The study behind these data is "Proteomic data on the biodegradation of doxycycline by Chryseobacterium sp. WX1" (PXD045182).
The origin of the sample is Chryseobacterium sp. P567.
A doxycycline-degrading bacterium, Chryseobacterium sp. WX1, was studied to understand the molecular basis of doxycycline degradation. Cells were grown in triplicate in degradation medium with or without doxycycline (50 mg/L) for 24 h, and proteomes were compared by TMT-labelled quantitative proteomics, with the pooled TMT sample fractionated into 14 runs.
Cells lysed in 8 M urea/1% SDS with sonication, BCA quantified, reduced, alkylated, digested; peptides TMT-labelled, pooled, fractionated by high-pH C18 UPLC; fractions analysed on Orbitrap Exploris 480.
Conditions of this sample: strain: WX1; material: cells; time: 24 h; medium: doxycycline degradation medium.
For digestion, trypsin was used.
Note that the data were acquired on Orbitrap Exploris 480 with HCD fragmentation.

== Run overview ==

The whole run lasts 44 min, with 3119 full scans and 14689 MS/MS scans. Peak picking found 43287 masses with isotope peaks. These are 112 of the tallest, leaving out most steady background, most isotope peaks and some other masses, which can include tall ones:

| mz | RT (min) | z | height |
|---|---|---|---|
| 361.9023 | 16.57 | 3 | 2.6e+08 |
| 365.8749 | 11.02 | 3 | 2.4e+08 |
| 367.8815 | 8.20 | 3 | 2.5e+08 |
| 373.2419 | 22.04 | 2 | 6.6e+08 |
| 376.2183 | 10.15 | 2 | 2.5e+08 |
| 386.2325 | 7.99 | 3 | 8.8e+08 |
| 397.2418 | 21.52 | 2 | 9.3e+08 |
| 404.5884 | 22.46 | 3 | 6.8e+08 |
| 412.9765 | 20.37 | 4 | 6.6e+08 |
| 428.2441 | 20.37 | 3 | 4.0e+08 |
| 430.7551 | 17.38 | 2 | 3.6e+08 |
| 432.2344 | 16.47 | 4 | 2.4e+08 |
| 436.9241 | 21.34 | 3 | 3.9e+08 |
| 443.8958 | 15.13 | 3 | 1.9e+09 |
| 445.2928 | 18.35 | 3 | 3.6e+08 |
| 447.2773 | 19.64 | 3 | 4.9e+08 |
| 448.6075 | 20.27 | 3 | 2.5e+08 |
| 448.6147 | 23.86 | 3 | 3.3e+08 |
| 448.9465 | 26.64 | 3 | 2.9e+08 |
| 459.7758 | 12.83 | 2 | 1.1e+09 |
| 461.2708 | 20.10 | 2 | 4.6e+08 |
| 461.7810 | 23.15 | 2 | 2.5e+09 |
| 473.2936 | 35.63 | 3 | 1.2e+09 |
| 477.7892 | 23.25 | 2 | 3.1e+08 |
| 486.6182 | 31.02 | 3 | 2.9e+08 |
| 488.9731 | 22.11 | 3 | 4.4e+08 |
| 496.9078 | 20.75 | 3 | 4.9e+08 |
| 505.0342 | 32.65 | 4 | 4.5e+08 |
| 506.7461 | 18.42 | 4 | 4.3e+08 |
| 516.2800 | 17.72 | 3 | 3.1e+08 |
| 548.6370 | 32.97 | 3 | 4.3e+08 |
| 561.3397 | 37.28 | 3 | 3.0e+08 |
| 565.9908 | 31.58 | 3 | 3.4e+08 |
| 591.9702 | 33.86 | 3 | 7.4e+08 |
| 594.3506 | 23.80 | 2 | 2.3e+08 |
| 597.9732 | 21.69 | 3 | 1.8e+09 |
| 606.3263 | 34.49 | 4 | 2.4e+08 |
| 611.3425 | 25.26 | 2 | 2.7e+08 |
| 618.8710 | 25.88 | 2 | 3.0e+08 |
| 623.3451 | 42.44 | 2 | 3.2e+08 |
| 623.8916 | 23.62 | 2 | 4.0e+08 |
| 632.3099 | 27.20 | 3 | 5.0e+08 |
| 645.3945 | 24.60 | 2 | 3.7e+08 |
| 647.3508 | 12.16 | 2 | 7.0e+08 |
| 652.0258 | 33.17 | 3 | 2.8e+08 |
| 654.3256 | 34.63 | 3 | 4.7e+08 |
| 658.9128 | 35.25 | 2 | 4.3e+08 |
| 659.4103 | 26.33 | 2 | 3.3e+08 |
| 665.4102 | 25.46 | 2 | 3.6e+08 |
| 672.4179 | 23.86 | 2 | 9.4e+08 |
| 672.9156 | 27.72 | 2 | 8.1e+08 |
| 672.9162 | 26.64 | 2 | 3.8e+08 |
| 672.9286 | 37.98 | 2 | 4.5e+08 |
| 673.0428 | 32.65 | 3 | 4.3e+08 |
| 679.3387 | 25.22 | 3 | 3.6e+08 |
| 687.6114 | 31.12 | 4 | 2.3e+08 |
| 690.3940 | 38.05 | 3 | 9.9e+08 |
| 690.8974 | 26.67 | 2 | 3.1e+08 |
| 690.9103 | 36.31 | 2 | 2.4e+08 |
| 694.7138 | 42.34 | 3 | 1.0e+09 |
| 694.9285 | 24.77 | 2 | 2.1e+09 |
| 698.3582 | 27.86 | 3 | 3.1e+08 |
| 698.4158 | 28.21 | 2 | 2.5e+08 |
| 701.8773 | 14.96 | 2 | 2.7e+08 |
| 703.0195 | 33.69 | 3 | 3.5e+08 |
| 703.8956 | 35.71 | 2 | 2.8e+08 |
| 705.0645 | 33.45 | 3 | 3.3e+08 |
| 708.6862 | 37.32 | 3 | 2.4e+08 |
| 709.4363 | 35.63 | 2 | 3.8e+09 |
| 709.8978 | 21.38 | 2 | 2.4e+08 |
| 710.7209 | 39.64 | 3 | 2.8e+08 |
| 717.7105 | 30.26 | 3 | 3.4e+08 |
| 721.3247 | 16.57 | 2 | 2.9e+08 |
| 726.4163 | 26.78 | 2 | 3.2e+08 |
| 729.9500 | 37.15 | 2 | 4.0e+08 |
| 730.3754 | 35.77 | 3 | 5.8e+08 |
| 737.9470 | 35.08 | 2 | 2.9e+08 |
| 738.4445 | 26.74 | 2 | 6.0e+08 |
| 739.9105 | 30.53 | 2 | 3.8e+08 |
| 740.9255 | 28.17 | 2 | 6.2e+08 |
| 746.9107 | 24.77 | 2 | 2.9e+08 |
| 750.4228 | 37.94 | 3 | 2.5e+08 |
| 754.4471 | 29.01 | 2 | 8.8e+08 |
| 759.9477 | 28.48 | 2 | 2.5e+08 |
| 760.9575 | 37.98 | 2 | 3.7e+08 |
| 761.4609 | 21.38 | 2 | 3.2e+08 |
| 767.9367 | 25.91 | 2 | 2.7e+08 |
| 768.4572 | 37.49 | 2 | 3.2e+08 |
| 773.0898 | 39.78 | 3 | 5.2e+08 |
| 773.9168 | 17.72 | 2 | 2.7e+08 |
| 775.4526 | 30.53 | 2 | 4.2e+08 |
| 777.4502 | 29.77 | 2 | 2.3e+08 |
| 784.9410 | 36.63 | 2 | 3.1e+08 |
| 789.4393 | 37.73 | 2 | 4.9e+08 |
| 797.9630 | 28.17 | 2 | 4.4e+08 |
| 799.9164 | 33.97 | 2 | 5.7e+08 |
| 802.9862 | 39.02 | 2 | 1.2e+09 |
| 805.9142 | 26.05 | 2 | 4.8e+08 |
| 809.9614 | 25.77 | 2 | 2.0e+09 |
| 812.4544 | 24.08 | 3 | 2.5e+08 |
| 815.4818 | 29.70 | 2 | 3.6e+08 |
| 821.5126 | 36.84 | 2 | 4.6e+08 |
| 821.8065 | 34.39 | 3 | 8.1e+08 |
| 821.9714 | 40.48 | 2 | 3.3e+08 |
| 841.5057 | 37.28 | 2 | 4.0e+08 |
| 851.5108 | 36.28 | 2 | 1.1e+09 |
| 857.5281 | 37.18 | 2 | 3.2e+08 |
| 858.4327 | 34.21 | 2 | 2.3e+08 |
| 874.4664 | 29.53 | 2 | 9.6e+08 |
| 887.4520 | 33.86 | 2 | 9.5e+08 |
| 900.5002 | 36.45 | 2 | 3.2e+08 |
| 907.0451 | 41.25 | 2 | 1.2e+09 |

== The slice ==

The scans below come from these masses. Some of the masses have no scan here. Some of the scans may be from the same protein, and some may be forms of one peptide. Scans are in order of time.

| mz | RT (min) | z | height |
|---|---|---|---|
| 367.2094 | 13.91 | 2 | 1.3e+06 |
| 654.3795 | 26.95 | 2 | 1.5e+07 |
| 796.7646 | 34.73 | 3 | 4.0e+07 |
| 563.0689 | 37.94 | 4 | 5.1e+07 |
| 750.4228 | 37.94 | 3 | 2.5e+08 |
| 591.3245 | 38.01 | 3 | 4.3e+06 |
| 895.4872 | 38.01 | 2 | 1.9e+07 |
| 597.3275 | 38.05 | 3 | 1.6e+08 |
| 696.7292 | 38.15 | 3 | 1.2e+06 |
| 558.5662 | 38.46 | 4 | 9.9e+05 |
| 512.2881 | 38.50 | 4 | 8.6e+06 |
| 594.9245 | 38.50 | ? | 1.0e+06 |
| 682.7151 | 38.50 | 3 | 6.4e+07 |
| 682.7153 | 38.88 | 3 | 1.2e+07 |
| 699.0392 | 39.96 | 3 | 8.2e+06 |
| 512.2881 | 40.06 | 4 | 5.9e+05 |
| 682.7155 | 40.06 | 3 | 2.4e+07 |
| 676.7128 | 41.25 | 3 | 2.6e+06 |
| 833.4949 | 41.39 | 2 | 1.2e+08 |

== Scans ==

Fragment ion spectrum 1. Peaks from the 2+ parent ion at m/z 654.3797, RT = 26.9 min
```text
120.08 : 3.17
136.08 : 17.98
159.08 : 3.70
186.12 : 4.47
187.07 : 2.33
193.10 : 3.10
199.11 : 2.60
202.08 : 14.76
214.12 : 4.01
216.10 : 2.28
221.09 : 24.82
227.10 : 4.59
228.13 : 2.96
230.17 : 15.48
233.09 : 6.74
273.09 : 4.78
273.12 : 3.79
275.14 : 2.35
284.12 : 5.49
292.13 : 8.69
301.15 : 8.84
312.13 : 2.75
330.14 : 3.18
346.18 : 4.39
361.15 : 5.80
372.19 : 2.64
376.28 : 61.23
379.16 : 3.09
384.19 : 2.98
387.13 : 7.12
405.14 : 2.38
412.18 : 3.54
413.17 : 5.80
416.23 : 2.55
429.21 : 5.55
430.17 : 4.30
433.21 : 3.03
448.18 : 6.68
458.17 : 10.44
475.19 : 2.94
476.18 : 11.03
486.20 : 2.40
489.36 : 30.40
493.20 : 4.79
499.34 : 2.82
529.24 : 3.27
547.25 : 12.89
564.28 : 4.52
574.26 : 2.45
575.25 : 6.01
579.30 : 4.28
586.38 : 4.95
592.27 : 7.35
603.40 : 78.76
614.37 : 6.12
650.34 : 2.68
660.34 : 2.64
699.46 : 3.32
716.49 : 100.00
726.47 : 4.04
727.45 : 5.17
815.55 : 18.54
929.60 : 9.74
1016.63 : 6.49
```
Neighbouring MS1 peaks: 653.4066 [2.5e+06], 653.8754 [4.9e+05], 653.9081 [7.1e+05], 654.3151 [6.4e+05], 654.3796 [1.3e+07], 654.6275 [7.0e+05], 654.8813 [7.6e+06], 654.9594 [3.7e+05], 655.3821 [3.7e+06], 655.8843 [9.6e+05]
Explained peaks: y1 at 376.28, y2 at 489.36, y3 at 603.40, y4 at 716.49, y5 at 815.55, y6 at 929.60, y7 at 1016.63, b2 at 221.09, b3 at 292.13, b4 at 379.16, b5 at 493.20, b6 at 592.27, y3-NH3 at 586.38, y4-NH3 at 699.46, b4-H2O at 361.15, b5-H2O at 475.19, b5-NH3 at 476.18, b6-H2O at 574.26, b6-NH3 at 575.25, a2 at 193.10, a6 at 564.28, internal-AS at 159.08, internal-NV-CO at 186.12, internal-SN at 202.08, internal-NV at 214.12, internal-GAS at 216.10, internal-IN at 228.13, internal-ASN at 273.12, internal-SNV at 301.15, internal-GASN at 330.14, internal-ASNV at 372.19, Imm-Y at 136.08, tag ion at 230.17
Potential peptides:
1. YGASNVINIK(tmt) | almost certain, 99%

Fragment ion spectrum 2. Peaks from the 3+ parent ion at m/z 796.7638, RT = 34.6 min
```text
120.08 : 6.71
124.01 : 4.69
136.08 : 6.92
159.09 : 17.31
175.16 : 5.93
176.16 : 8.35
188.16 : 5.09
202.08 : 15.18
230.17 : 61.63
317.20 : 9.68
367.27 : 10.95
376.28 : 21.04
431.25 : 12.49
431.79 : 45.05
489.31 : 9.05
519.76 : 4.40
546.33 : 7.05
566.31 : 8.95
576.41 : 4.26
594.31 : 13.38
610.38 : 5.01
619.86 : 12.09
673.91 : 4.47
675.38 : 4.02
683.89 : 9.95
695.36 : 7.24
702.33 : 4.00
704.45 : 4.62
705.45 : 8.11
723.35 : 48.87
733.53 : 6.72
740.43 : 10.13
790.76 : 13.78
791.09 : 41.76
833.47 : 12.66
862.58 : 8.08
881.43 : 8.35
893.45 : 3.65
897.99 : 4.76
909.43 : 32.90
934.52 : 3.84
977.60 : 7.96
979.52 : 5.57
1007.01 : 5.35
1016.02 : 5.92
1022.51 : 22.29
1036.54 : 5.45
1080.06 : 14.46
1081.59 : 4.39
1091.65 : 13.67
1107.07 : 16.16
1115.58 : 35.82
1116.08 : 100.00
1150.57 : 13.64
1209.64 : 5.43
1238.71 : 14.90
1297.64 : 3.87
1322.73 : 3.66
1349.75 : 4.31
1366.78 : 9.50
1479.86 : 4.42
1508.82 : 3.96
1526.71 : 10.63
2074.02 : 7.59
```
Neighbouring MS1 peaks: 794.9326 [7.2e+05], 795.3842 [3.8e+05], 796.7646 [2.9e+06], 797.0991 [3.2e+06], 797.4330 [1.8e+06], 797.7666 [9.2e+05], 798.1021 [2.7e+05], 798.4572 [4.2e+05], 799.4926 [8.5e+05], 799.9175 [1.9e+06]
Explained peaks: y1 at 376.28, y2 at 733.53, y2++ at 367.27, y3 at 862.58, y3++ at 431.79, y4 at 977.60, y4++ at 489.31, y5 at 1091.65, y5++ at 546.33, y6 at 1238.71, y6++ at 619.86, y7 at 1366.78, y7++ at 683.89, y8 at 1479.86, y8++ at 740.43, y9++ at 833.47, y10++ at 897.99, y11++ at 979.52, y12++ at 1036.54, b1 at 317.20, b2 at 431.25, b3 at 594.31, b4 at 723.35, b5 at 909.43, b6 at 1022.51, b7 at 1150.57, b8 at 1297.64, b10 at 1526.71, b12++ at 1007.01, y7-NH3 at 1349.75, y7-NH3++ at 675.38, a3 at 566.31, a4 at 695.36, a5 at 881.43, precursor-H2O+++ at 790.76, precursor-NH3+++ at 791.09, Imm-F at 120.08, Imm-Y at 136.08, Imm-W at 159.09, tag ion at 230.17
Potential peptides:
1. (tmt)-SNYEWLQFNDEK(tmt)K(tmt) | almost certain, 99%

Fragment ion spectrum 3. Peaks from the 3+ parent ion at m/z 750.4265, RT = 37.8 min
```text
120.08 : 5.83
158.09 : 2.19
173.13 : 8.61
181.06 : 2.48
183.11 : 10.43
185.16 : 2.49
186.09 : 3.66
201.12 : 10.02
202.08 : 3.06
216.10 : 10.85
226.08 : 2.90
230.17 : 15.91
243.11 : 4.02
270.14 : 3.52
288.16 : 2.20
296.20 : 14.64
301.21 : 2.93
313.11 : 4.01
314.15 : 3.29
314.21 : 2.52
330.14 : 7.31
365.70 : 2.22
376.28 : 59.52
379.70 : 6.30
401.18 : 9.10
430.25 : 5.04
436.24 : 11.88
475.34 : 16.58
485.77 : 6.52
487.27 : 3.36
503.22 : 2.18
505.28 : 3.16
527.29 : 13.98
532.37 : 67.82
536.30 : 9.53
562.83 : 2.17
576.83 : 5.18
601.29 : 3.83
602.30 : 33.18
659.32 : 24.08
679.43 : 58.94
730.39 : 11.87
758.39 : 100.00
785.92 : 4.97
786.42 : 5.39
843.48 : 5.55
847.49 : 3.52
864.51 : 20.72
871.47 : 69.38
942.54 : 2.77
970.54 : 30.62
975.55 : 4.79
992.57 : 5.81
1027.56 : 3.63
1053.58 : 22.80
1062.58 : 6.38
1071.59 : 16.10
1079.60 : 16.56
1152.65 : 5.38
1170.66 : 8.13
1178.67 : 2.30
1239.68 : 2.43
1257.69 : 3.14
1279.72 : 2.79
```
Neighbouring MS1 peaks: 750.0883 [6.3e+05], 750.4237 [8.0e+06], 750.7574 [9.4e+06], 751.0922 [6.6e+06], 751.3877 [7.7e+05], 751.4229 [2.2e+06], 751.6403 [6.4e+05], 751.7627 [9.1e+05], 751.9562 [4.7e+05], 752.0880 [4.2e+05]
Explained peaks: y1 at 376.28, y2 at 475.34, y3 at 532.37, y4 at 679.43, y6 at 864.51, y7 at 992.57, y8 at 1079.60, y9 at 1178.67, y10 at 1279.72, b1 at 301.21, b2 at 430.25, b3 at 487.27, b4 at 602.30, b5 at 659.32, b6 at 758.39, b7 at 871.47, b8 at 970.54, b9 at 1071.59, b10 at 1170.66, b11 at 1257.69, y6-NH3 at 847.49, y7-NH3 at 975.55, y8-NH3 at 1062.58, b9-H2O at 1053.58, b10-H2O at 1152.65, b11-H2O at 1239.68, a6 at 730.39, a7 at 843.48, a8 at 942.54, internal-NA-CO at 158.09, internal-VT-CO at 173.13, internal-VT-H2O at 183.11, internal-NA at 186.09, internal-VT at 201.12, internal-SQ at 216.10, internal-QN at 243.11, internal-TVS-H2O at 270.14, internal-TVS at 288.16, internal-IVT-H2O at 296.20, internal-QNA at 314.15, internal-IVT at 314.21, internal-SQN at 330.14, internal-SQNA at 401.18, Imm-F at 120.08, tag ion at 230.17
Potential peptides:
1. (tmt)-AEGN(deam)GVIVTVSQNAFGVK(tmt) | highly likely, 90%

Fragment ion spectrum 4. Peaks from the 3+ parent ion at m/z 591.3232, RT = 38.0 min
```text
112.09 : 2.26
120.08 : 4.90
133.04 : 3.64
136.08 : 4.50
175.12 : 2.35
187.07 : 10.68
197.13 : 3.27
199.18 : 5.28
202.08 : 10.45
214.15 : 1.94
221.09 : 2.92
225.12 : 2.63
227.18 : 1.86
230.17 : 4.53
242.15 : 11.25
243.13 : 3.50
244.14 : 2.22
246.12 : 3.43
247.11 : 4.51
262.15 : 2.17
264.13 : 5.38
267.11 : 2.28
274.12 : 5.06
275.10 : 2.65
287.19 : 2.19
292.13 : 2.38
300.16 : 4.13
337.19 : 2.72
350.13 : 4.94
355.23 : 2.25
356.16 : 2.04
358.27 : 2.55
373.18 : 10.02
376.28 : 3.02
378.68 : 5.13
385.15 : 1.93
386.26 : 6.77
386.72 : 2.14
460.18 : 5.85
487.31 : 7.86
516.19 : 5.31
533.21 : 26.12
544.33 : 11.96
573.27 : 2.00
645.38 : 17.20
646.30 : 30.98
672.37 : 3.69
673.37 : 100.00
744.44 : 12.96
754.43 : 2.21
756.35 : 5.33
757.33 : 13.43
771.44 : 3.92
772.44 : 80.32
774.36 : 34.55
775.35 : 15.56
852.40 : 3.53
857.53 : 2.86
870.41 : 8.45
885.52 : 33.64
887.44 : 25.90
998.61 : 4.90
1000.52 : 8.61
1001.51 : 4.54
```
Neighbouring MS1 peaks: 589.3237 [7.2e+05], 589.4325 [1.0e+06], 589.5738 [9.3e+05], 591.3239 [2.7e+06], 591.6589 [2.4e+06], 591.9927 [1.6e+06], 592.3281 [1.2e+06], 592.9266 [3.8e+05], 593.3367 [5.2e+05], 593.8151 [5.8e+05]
Explained peaks: y1 at 175.12, y2 at 262.15, y3 at 373.18, y4 at 533.21, y4++ at 267.11, y5 at 646.30, y6 at 774.36, y7 at 887.44, y8 at 1000.52, b1 at 287.19, b2 at 386.26, b3 at 487.31, b4 at 544.33, b5 at 673.37, b6 at 772.44, b7 at 885.52, b8 at 998.61, y2-H2O at 244.14, y3-NH3 at 356.16, y4-NH3 at 516.19, y6-H2O at 756.35, y6-NH3 at 757.33, y6-H2O++ at 378.68, y7-NH3 at 870.41, b6-H2O at 754.43, a2 at 358.27, a5 at 645.38, a6 at 744.44, a7 at 857.53, internal-GE at 187.07, internal-LL-CO at 199.18, internal-LQ-CO at 214.15, internal-LL at 227.18, internal-LQ at 242.15, internal-LC(cam) at 274.12, internal-LLQ at 355.23, internal-LC(cam)E(-h2o) at 385.15, Imm-R-NH3 at 112.09, Imm-C(cam) at 133.04, tag ion at 230.17
Potential peptides:
1. (tmt)-GVTGEVLLQLC(cam)E(-h2o)SR | about even, 50%
2. (tmt)-GVTGEVLLQLC(cam)ES(-h2o)R | about even, 40%
These differ only in where the modification sits.

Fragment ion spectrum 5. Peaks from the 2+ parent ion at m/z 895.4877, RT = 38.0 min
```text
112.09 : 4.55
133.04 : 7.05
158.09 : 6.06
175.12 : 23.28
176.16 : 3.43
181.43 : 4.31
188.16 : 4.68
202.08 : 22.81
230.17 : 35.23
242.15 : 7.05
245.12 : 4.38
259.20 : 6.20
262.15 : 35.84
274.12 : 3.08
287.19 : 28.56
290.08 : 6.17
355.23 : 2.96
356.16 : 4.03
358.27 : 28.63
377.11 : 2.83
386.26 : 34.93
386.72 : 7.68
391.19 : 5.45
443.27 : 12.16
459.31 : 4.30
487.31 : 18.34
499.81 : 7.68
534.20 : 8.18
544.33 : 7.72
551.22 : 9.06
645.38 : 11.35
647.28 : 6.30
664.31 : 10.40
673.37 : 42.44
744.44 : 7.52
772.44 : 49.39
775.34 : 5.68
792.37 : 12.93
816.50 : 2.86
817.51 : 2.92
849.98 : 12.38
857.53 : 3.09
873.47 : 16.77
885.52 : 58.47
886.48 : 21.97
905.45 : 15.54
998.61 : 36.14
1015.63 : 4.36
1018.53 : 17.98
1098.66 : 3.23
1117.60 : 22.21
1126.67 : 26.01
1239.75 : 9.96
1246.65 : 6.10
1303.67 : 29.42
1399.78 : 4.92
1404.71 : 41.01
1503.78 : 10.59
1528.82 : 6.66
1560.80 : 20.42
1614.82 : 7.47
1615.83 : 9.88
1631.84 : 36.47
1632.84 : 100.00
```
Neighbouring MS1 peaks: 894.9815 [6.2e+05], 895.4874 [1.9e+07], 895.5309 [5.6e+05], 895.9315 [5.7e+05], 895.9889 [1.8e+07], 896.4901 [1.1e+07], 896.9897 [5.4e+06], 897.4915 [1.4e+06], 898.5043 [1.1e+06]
Explained peaks: y1 at 175.12, y2 at 262.15, y3 at 391.19, y4 at 551.22, y5 at 664.31, y6 at 792.37, y7 at 905.45, y8 at 1018.53, y9 at 1117.60, y10 at 1246.65, y11 at 1303.67, y12 at 1404.71, y13 at 1503.78, b1 at 287.19, b2 at 386.26, b3 at 487.31, b4 at 544.33, b5 at 673.37, b6 at 772.44, b7 at 885.52, b8 at 998.61, b9 at 1126.67, b10 at 1239.75, b11 at 1399.78, b12 at 1528.82, y1-NH3 at 158.09, y2-NH3 at 245.12, y4-NH3 at 534.20, y5-NH3 at 647.28, y6-NH3 at 775.34, a1 at 259.20, a2 at 358.27, a3 at 459.31, a5 at 645.38, a6 at 744.44, a7 at 857.53, a9 at 1098.66, precursor-H2O++ at 886.48, internal-LQ at 242.15, internal-LC(cam) at 274.12, internal-C(cam)E at 290.08, internal-LLQ at 355.23, internal-C(cam)ES at 377.11, Imm-R-NH3 at 112.09, Imm-C(cam) at 133.04, tag ion at 230.17
Potential peptides:
1. (tmt)-GVTGEVLLQLC(cam)ESR | almost certain, 99%

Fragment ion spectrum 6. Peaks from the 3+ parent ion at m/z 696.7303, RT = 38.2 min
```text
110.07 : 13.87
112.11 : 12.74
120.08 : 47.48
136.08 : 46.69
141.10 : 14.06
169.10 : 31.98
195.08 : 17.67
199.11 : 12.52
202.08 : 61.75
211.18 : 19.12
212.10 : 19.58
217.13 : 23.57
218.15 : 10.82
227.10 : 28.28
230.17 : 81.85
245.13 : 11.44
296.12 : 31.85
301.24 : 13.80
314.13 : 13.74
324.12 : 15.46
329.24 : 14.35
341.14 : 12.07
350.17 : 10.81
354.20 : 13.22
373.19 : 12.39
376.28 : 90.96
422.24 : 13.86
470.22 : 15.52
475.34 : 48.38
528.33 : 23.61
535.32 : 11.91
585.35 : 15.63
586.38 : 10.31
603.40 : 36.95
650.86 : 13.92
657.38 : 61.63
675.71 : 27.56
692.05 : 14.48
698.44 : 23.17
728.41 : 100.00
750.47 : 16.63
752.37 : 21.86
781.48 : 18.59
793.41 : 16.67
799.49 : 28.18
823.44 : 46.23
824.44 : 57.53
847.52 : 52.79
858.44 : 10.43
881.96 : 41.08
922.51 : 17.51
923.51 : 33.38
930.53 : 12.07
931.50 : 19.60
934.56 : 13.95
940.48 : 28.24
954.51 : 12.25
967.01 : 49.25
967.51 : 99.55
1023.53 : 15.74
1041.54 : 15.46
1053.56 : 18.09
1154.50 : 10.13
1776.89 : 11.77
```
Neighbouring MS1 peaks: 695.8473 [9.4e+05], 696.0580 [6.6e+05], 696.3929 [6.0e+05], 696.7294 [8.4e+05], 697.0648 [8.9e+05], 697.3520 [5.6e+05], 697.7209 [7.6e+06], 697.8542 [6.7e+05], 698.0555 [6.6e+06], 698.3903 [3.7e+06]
Explained peaks: y1 at 376.28, y2 at 475.34, y3 at 603.40, y4 at 750.47, y5 at 847.52, y6 at 934.56, b3 at 528.33, b4 at 657.38, b5 at 728.41, b7 at 954.51, b8 at 1041.54, y3-NH3 at 586.38, b8-H2O at 1023.53, internal-PES-H2O at 296.12, internal-PES at 314.13, internal-PFQ at 373.19, Imm-F at 120.08, tag ion at 230.17
Potential peptides:
1. (tmt)-NALEAPESLSPFQVK(tmt) | almost certain, 99%

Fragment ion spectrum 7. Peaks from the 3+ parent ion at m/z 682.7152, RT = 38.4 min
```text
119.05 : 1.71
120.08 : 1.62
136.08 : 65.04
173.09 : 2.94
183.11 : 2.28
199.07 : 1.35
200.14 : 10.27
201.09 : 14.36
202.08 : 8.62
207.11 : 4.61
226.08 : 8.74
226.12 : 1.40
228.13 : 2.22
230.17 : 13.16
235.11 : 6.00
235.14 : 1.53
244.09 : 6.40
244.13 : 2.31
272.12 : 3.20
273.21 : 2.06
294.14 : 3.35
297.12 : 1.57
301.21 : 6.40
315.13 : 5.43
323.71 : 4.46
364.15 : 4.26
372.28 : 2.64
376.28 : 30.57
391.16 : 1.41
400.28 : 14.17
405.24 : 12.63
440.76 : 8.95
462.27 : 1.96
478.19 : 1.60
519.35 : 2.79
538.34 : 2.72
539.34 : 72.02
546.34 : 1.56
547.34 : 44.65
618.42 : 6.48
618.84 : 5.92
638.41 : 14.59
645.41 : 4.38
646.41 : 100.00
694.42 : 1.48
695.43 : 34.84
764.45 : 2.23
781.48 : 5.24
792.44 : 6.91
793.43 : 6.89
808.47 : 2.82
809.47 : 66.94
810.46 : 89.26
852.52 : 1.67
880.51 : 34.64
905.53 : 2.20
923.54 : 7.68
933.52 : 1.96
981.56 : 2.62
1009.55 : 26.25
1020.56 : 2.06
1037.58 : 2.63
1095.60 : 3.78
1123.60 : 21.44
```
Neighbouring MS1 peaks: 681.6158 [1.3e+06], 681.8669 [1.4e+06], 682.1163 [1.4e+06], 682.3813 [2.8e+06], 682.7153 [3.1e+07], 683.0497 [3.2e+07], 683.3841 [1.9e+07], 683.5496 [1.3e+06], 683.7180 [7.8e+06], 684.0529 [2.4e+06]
Explained peaks: y1 at 376.28, y2 at 539.34, y3 at 638.41, y4 at 695.43, y5 at 810.46, y6 at 923.54, y6++ at 462.27, y7 at 1037.58, b1 at 301.21, b2 at 400.28, b3 at 547.34, b4 at 646.41, b5 at 809.47, b6 at 880.51, b7 at 1009.55, b8 at 1123.60, y5-NH3 at 793.43, y7-NH3 at 1020.56, a1 at 273.21, a2 at 372.28, a3 at 519.35, a4 at 618.42, a5 at 781.48, a6 at 852.52, a7 at 981.56, a8 at 1095.60, internal-AE-CO at 173.09, internal-NI-CO at 200.14, internal-AE at 201.09, internal-YA-CO at 207.11, internal-EN-H2O at 226.08, internal-NI at 228.13, internal-YA at 235.11, internal-EN at 244.09, internal-N(deam)GV at 272.12, internal-AEN-H2O at 297.12, internal-AEN at 315.13, internal-YAE at 364.15, internal-YAEN at 478.19, Imm-F at 120.08, Imm-Y at 136.08, tag ion at 230.17
Potential peptides:
1. (tmt)-AVFVYAENIN(deam)GVYK(tmt) | almost certain, 99%

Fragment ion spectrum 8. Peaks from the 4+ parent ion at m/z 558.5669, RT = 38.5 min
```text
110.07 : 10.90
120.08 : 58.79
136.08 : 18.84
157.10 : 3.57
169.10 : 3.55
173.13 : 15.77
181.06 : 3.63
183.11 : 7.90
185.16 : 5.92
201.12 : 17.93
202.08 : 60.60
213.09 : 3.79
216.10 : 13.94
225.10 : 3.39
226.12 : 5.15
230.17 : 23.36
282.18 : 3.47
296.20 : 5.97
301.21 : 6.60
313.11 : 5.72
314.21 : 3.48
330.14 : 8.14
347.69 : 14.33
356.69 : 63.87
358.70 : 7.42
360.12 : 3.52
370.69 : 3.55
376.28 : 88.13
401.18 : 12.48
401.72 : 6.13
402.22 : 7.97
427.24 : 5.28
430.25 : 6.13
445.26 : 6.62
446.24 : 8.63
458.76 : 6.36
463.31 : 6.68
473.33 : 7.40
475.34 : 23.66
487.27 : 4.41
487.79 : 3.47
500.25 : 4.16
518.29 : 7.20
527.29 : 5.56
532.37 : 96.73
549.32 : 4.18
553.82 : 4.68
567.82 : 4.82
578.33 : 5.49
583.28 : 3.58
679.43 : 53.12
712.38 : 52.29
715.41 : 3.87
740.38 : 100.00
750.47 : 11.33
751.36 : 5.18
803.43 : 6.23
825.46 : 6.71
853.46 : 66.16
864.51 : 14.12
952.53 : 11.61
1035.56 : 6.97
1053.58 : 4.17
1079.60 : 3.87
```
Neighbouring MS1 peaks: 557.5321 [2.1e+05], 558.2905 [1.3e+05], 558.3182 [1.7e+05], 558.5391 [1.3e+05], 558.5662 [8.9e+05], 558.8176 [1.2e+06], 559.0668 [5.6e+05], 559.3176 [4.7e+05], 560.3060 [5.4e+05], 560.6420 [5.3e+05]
Relative to scan 3, the neutral mass is about 18.02 Da lighter. Shared peaks include scan 3's b2, b3, y1, y2, y3, y4, y6 and y8. Shifted by that mass: that scan's b6 to 740.38, b7 to 853.46, b8 to 952.53, b9 to 1053.58.
Explained peaks: y1 at 376.28, y2 at 475.34, y3 at 532.37, y4 at 679.43, y5 at 750.47, y6 at 864.51, y8 at 1079.60, b1 at 301.21, b2 at 430.25, b3 at 487.27, b6 at 740.38, b7 at 853.46, b8 at 952.53, b9 at 1053.58, b9-H2O at 1035.56, a6 at 712.38, a7 at 825.46, internal-GV at 157.10, internal-VT-CO at 173.13, internal-VT-H2O at 183.11, internal-VT at 201.12, internal-SQ at 216.10, internal-IVT-H2O at 296.20, internal-IVT at 314.21, internal-SQN at 330.14, internal-SQNA at 401.18, Imm-F at 120.08, tag ion at 230.17
Potential peptides:
1. (tmt)-AEGN(-nh3)GVIVTVSQNAFGVK(tmt) | more likely than not, 70%

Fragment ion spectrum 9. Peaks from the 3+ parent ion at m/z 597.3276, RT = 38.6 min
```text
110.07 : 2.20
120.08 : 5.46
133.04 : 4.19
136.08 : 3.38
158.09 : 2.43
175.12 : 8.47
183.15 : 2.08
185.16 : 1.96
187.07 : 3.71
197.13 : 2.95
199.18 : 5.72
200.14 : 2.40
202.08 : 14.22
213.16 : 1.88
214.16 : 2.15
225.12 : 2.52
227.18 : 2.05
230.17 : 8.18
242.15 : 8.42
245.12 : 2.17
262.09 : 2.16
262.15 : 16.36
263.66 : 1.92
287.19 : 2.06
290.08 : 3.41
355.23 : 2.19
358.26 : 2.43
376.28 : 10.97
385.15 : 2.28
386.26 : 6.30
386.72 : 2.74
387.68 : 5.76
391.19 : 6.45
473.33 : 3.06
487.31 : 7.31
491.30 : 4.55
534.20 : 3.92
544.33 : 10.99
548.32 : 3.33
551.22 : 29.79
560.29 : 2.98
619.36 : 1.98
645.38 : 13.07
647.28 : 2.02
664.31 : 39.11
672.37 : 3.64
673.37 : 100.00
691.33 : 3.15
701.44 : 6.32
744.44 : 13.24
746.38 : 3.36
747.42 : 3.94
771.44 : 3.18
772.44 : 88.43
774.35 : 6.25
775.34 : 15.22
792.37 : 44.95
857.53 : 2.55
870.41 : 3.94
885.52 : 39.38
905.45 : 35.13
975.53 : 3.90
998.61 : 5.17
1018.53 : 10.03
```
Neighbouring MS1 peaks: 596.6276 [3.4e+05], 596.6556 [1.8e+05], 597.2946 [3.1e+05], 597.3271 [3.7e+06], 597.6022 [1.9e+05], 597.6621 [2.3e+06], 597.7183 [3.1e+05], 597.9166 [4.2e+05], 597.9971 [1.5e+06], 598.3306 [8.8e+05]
The same neutral mass as scan 5, in a different charge state. The peaks in common include that scan's y1, y2, y3, y4, y5, y6, y7 and y8.
Explained peaks: y1 at 175.12, y2 at 262.15, y3 at 391.19, y4 at 551.22, y5 at 664.31, y6 at 792.37, y7 at 905.45, y8 at 1018.53, b1 at 287.19, b2 at 386.26, b3 at 487.31, b4 at 544.33, b5 at 673.37, b6 at 772.44, b7 at 885.52, b8 at 998.61, y1-NH3 at 158.09, y2-NH3 at 245.12, y4-NH3 at 534.20, y5-NH3 at 647.28, y6-H2O at 774.35, y6-NH3 at 775.34, y6-H2O++ at 387.68, a2 at 358.26, a5 at 645.38, a6 at 744.44, a7 at 857.53, internal-VL-CO at 185.16, internal-GE at 187.07, internal-LL-CO at 199.18, internal-VL at 213.16, internal-LQ-CO at 214.16, internal-LL at 227.18, internal-LQ at 242.15, internal-C(cam)E-CO at 262.09, internal-C(cam)E at 290.08, internal-LLQ at 355.23, Imm-C(cam) at 133.04, tag ion at 230.17
Potential peptides:
1. (tmt)-GVTGEVLLQLC(cam)ESR | almost certain, 99%

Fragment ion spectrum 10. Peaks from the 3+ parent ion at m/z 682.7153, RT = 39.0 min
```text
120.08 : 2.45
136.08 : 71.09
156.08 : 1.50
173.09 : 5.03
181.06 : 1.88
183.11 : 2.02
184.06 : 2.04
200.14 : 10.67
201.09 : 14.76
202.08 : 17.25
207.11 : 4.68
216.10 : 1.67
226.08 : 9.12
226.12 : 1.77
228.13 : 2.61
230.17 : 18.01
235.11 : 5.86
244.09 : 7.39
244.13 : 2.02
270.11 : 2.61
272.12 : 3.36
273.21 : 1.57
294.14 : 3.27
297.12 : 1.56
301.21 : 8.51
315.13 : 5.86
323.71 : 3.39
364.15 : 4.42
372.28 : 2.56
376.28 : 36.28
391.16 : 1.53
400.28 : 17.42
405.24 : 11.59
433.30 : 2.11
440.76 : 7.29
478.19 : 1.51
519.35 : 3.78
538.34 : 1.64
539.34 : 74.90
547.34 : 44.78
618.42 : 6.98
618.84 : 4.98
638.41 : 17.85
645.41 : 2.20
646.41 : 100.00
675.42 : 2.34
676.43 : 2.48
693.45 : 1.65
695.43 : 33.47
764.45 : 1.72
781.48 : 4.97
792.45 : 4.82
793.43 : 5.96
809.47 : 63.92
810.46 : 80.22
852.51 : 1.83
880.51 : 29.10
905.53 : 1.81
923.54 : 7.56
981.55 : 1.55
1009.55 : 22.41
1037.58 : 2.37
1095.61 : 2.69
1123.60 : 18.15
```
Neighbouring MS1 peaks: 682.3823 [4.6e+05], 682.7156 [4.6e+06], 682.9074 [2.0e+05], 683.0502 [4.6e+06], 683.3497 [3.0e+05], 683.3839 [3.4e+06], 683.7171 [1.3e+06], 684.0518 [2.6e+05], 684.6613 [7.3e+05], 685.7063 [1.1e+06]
The same precursor as scan 7. Shared peaks include scan 7's b8, y1, y2, y3, y4, y5, y6 and y7.
Explained peaks: y1 at 376.28, y2 at 539.34, y3 at 638.41, y4 at 695.43, y5 at 810.46, y6 at 923.54, y7 at 1037.58, b1 at 301.21, b2 at 400.28, b3 at 547.34, b4 at 646.41, b5 at 809.47, b6 at 880.51, b7 at 1009.55, b8 at 1123.60, y5-NH3 at 793.43, a1 at 273.21, a2 at 372.28, a3 at 519.35, a4 at 618.42, a5 at 781.48, a6 at 852.51, a8 at 1095.61, internal-AE-CO at 173.09, internal-NI-CO at 200.14, internal-AE at 201.09, internal-YA-CO at 207.11, internal-EN-CO at 216.10, internal-EN-H2O at 226.08, internal-NI at 228.13, internal-YA at 235.11, internal-EN at 244.09, internal-N(deam)GV at 272.12, internal-AEN-H2O at 297.12, internal-AEN at 315.13, internal-YAE at 364.15, internal-YAEN at 478.19, Imm-F at 120.08, Imm-Y at 136.08, tag ion at 230.17
Potential peptides:
1. (tmt)-AVFVYAENIN(deam)GVYK(tmt) | almost certain, 99%

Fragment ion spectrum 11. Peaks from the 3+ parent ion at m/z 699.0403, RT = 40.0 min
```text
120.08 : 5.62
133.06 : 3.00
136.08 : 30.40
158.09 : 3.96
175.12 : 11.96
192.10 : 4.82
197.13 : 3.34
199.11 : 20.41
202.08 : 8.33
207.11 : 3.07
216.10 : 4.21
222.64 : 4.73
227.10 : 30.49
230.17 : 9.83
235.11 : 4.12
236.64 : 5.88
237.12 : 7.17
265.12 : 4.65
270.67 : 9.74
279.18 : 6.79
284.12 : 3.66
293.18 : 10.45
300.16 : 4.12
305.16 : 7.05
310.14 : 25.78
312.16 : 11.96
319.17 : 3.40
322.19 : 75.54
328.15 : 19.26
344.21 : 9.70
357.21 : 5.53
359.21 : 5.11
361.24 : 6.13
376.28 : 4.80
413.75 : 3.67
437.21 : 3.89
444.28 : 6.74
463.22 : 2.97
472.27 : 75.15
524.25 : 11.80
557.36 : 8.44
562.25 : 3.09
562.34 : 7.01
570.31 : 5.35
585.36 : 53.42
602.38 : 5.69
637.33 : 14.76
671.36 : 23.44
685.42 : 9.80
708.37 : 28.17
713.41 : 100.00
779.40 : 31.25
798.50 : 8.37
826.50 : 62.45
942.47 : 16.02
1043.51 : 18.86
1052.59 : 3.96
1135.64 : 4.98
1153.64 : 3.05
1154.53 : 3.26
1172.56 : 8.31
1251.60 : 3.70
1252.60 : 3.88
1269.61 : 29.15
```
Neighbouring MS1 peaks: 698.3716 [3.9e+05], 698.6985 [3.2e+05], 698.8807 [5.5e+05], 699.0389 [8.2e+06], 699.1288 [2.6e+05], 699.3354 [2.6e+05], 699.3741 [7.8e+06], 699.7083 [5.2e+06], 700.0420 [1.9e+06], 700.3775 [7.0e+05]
Explained peaks: y1 at 175.12, y2 at 322.19, y3 at 437.21, y4 at 524.25, y5 at 637.33, y5++ at 319.17, y6 at 708.37, y7 at 779.40, y8 at 942.47, y9 at 1043.51, y10 at 1172.56, y11 at 1269.61, b1 at 344.21, b2 at 472.27, b3 at 585.36, b4 at 713.41, b5 at 826.50, b7 at 1052.59, b8 at 1153.64, y1-NH3 at 158.09, y2-NH3 at 305.16, y11-H2O at 1251.60, b8-H2O at 1135.64, a2 at 444.28, a3 at 557.36, a4 at 685.42, a5 at 798.50, internal-PE-CO at 199.11, internal-YA-CO at 207.11, internal-PE at 227.10, internal-YA at 235.11, internal-TY-CO at 237.12, internal-TY at 265.12, internal-PET-H2O at 310.14, internal-PET at 328.15, internal-LSDF at 463.22, internal-PETYA at 562.25, Imm-F at 120.08, Imm-Y at 136.08, tag ion at 230.17, y11-H2O iso1 at 1252.60
Potential peptides:
1. (tmt)-NQIQLPETYAALSDFR | almost certain, 99%

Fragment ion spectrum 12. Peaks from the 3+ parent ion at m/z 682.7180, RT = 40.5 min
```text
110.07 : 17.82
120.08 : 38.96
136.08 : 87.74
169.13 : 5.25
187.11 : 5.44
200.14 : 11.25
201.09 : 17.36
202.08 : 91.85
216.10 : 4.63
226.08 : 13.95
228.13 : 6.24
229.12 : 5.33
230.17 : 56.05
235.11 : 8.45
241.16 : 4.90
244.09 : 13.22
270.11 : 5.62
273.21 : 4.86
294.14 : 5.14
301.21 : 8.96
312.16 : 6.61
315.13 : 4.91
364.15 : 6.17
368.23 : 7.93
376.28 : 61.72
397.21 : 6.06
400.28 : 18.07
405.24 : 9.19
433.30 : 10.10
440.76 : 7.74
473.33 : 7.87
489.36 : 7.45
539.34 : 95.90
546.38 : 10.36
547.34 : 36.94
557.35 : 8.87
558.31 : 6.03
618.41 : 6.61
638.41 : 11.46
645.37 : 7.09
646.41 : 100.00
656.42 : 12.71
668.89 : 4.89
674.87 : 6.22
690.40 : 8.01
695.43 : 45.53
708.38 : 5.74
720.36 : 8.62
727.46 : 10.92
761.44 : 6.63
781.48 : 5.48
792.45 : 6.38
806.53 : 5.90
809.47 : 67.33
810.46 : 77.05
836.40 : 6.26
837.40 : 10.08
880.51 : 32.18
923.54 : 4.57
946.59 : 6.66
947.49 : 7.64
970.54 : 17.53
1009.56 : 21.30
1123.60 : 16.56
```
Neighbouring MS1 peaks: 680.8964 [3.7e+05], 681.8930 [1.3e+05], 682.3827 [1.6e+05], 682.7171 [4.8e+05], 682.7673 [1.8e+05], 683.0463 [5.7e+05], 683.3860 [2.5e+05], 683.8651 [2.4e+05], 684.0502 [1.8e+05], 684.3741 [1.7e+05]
The same precursor as scan 10, but 2 min later. Recurring here: scan 10's b7, b8, y1, y2, y3, y4, y5 and y6.
Explained peaks: y1 at 376.28, y2 at 539.34, y3 at 638.41, y4 at 695.43, y5 at 810.46, y6 at 923.54, b1 at 301.21, b2 at 400.28, b3 at 547.34, b4 at 646.41, b5 at 809.47, b6 at 880.51, b7 at 1009.56, b8 at 1123.60, a1 at 273.21, a4 at 618.41, a5 at 781.48, internal-NI-CO at 200.14, internal-AE at 201.09, internal-EN-CO at 216.10, internal-EN-H2O at 226.08, internal-NI at 228.13, internal-IN(deam) at 229.12, internal-YA at 235.11, internal-EN at 244.09, internal-AEN at 315.13, internal-YAE at 364.15, Imm-F at 120.08, Imm-Y at 136.08, tag ion at 230.17
Potential peptides:
1. (tmt)-AVFVYAENIN(deam)GVYK(tmt) | highly likely, 90%

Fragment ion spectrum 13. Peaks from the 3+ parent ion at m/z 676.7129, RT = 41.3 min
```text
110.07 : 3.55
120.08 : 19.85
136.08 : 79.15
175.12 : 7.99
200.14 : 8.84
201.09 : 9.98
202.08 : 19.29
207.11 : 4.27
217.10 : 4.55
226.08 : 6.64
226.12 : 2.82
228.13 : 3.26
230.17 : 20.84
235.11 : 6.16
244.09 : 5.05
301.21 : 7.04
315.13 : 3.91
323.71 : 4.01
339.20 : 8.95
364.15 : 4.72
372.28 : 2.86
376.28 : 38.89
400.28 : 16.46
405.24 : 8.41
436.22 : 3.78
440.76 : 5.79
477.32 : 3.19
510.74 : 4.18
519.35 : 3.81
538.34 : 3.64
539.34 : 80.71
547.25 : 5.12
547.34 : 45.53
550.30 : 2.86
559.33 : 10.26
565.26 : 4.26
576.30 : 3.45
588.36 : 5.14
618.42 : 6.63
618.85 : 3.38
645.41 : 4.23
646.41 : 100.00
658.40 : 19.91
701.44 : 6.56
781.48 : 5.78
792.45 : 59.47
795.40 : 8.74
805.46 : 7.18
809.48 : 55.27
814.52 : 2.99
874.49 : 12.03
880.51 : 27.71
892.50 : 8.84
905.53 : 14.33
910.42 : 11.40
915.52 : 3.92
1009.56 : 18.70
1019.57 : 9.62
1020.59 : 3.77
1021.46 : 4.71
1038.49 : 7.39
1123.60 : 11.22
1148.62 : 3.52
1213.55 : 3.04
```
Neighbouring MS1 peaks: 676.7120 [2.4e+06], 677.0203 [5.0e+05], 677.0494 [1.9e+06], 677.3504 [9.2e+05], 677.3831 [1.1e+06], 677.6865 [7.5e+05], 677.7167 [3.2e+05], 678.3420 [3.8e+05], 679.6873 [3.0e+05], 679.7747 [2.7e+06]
Against scan 7, this peptide measures about 18.01 Da lighter. Shared peaks include that scan's b3, b4, b5, b6, b7, b8, y1 and y2. Moved by the same mass: that scan's y5 to 792.45, y6 to 905.53, y7 to 1019.57.
Explained peaks: y1 at 376.28, y2 at 539.34, y5 at 792.45, y6 at 905.53, y7 at 1019.57, y8 at 1148.62, b1 at 301.21, b2 at 400.28, b3 at 547.34, b4 at 646.41, b5 at 809.48, b6 at 880.51, b7 at 1009.56, b8 at 1123.60, a2 at 372.28, a3 at 519.35, a4 at 618.42, a5 at 781.48, internal-NI-CO at 200.14, internal-AE at 201.09, internal-YA-CO at 207.11, internal-EN-H2O at 226.08, internal-NI at 228.13, internal-YA at 235.11, internal-EN at 244.09, internal-AEN at 315.13, internal-YAE at 364.15, Imm-F at 120.08, Imm-Y at 136.08, tag ion at 230.17
Potential peptides:
1. (tmt)-AVFVYAENIN(-nh3)GVYK(tmt) | more likely than not, 70%

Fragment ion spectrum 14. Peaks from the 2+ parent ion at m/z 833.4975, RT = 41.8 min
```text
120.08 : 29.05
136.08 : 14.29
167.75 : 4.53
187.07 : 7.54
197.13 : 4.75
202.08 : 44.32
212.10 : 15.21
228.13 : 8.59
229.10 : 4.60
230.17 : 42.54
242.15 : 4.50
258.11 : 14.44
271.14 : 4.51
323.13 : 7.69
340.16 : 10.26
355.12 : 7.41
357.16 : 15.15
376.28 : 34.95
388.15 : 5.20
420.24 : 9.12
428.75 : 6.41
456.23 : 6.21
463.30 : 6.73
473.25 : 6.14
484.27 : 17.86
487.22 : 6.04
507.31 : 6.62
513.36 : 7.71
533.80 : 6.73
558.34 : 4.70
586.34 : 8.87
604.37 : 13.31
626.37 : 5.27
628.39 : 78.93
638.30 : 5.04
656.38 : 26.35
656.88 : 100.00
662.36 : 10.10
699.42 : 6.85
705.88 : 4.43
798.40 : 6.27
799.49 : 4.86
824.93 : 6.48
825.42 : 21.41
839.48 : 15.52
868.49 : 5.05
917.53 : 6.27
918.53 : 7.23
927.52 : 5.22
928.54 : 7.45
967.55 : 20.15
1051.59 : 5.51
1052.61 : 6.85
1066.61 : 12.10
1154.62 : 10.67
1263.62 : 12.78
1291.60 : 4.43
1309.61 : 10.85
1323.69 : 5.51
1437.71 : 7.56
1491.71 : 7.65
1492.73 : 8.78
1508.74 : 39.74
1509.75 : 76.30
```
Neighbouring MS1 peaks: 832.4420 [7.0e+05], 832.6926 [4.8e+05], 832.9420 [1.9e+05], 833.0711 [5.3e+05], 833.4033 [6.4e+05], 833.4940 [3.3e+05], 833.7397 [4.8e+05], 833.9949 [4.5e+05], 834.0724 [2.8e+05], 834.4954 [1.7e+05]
Explained peaks: y1 at 376.28, y2 at 463.30, y3 at 626.37, y5 at 868.49, y6 at 967.55, b2 at 473.25, b3 at 586.34, b4 at 699.42, b6 at 927.52, b2-NH3 at 456.23, a3 at 558.34, Imm-Y at 136.08, tag ion at 230.17
Potential peptides:
1. (tmt)-ENLIVELYSK(tmt) | highly likely, 90%

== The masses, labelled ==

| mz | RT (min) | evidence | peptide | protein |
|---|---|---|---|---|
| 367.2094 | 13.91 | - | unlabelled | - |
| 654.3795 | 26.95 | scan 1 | YGASNVINIK(tmt) | Electron transfer flavoprotein subunit alpha/FixB family protein (A0A1Z3W113) |
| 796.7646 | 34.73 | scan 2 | (tmt)-SNYEWLQFNDEK(tmt)K(tmt) | rpsD |
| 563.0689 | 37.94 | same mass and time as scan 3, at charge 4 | (tmt)-AEGN(deam)GVIVTVSQNAFGVK(tmt) | Electron transfer flavoprotein subunit alpha/FixB family protein (A0A1Z3W113) |
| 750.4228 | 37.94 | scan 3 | (tmt)-AEGN(deam)GVIVTVSQNAFGVK(tmt) | Electron transfer flavoprotein subunit alpha/FixB family protein (A0A1Z3W113) |
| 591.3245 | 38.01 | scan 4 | (tmt)-GVTGEVLLQLC(cam)E(-h2o)SR (site uncertain) | rpsD |
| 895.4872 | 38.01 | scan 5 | (tmt)-GVTGEVLLQLC(cam)ESR | rpsD |
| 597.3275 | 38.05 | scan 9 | (tmt)-GVTGEVLLQLC(cam)ESR | rpsD |
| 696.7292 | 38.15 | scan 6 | (tmt)-NALEAPESLSPFQVK(tmt) | Electron transfer flavoprotein subunit alpha/FixB family protein (A0A1Z3W113) |
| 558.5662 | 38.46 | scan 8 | (tmt)-AEGN(-nh3)GVIVTVSQNAFGVK(tmt) (uncertain) | Electron transfer flavoprotein subunit alpha/FixB family protein (A0A1Z3W113), if the peptide is right |
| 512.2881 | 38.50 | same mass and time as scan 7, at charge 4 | (tmt)-AVFVYAENIN(deam)GVYK(tmt) | Electron transfer flavoprotein subunit alpha/FixB family protein (A0A1Z3W113) |
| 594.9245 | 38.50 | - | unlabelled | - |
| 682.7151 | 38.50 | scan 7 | (tmt)-AVFVYAENIN(deam)GVYK(tmt) | Electron transfer flavoprotein subunit alpha/FixB family protein (A0A1Z3W113) |
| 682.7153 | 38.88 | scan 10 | (tmt)-AVFVYAENIN(deam)GVYK(tmt) | Electron transfer flavoprotein subunit alpha/FixB family protein (A0A1Z3W113) |
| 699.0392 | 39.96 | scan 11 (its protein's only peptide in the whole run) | (tmt)-NQIQLPETYAALSDFR | Uncharacterized protein (A0A411DIS4) (rests on one peptide) |
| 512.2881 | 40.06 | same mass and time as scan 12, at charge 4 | (tmt)-AVFVYAENIN(deam)GVYK(tmt) | Electron transfer flavoprotein subunit alpha/FixB family protein (A0A1Z3W113) |
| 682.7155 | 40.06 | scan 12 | (tmt)-AVFVYAENIN(deam)GVYK(tmt) | Electron transfer flavoprotein subunit alpha/FixB family protein (A0A1Z3W113) |
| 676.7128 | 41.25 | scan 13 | (tmt)-AVFVYAENIN(-nh3)GVYK(tmt) (uncertain) | Electron transfer flavoprotein subunit alpha/FixB family protein (A0A1Z3W113), if the peptide is right |
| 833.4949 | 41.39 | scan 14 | (tmt)-ENLIVELYSK(tmt) | rpsD |

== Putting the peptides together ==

- Scans 1, 3, 6, 7, 10 and 12: 4 peptides of Electron transfer flavoprotein subunit alpha/FixB family protein (EG352_04240, A0A1Z3W113, Chryseobacterium indologenes). These scans cover residues 2-15, 53-62, 113-127 and 141-158 of its 315 residues. Scans 8 and 13 may belong here too.
- Scans 2, 4, 5, 9 and 14: 3 peptides of Small ribosomal subunit protein uS4 (rpsD, A0A1Z3W7N0, Chryseobacterium indologenes). These scans cover residues 83-96, 162-174 and 193-202 of its 202 residues.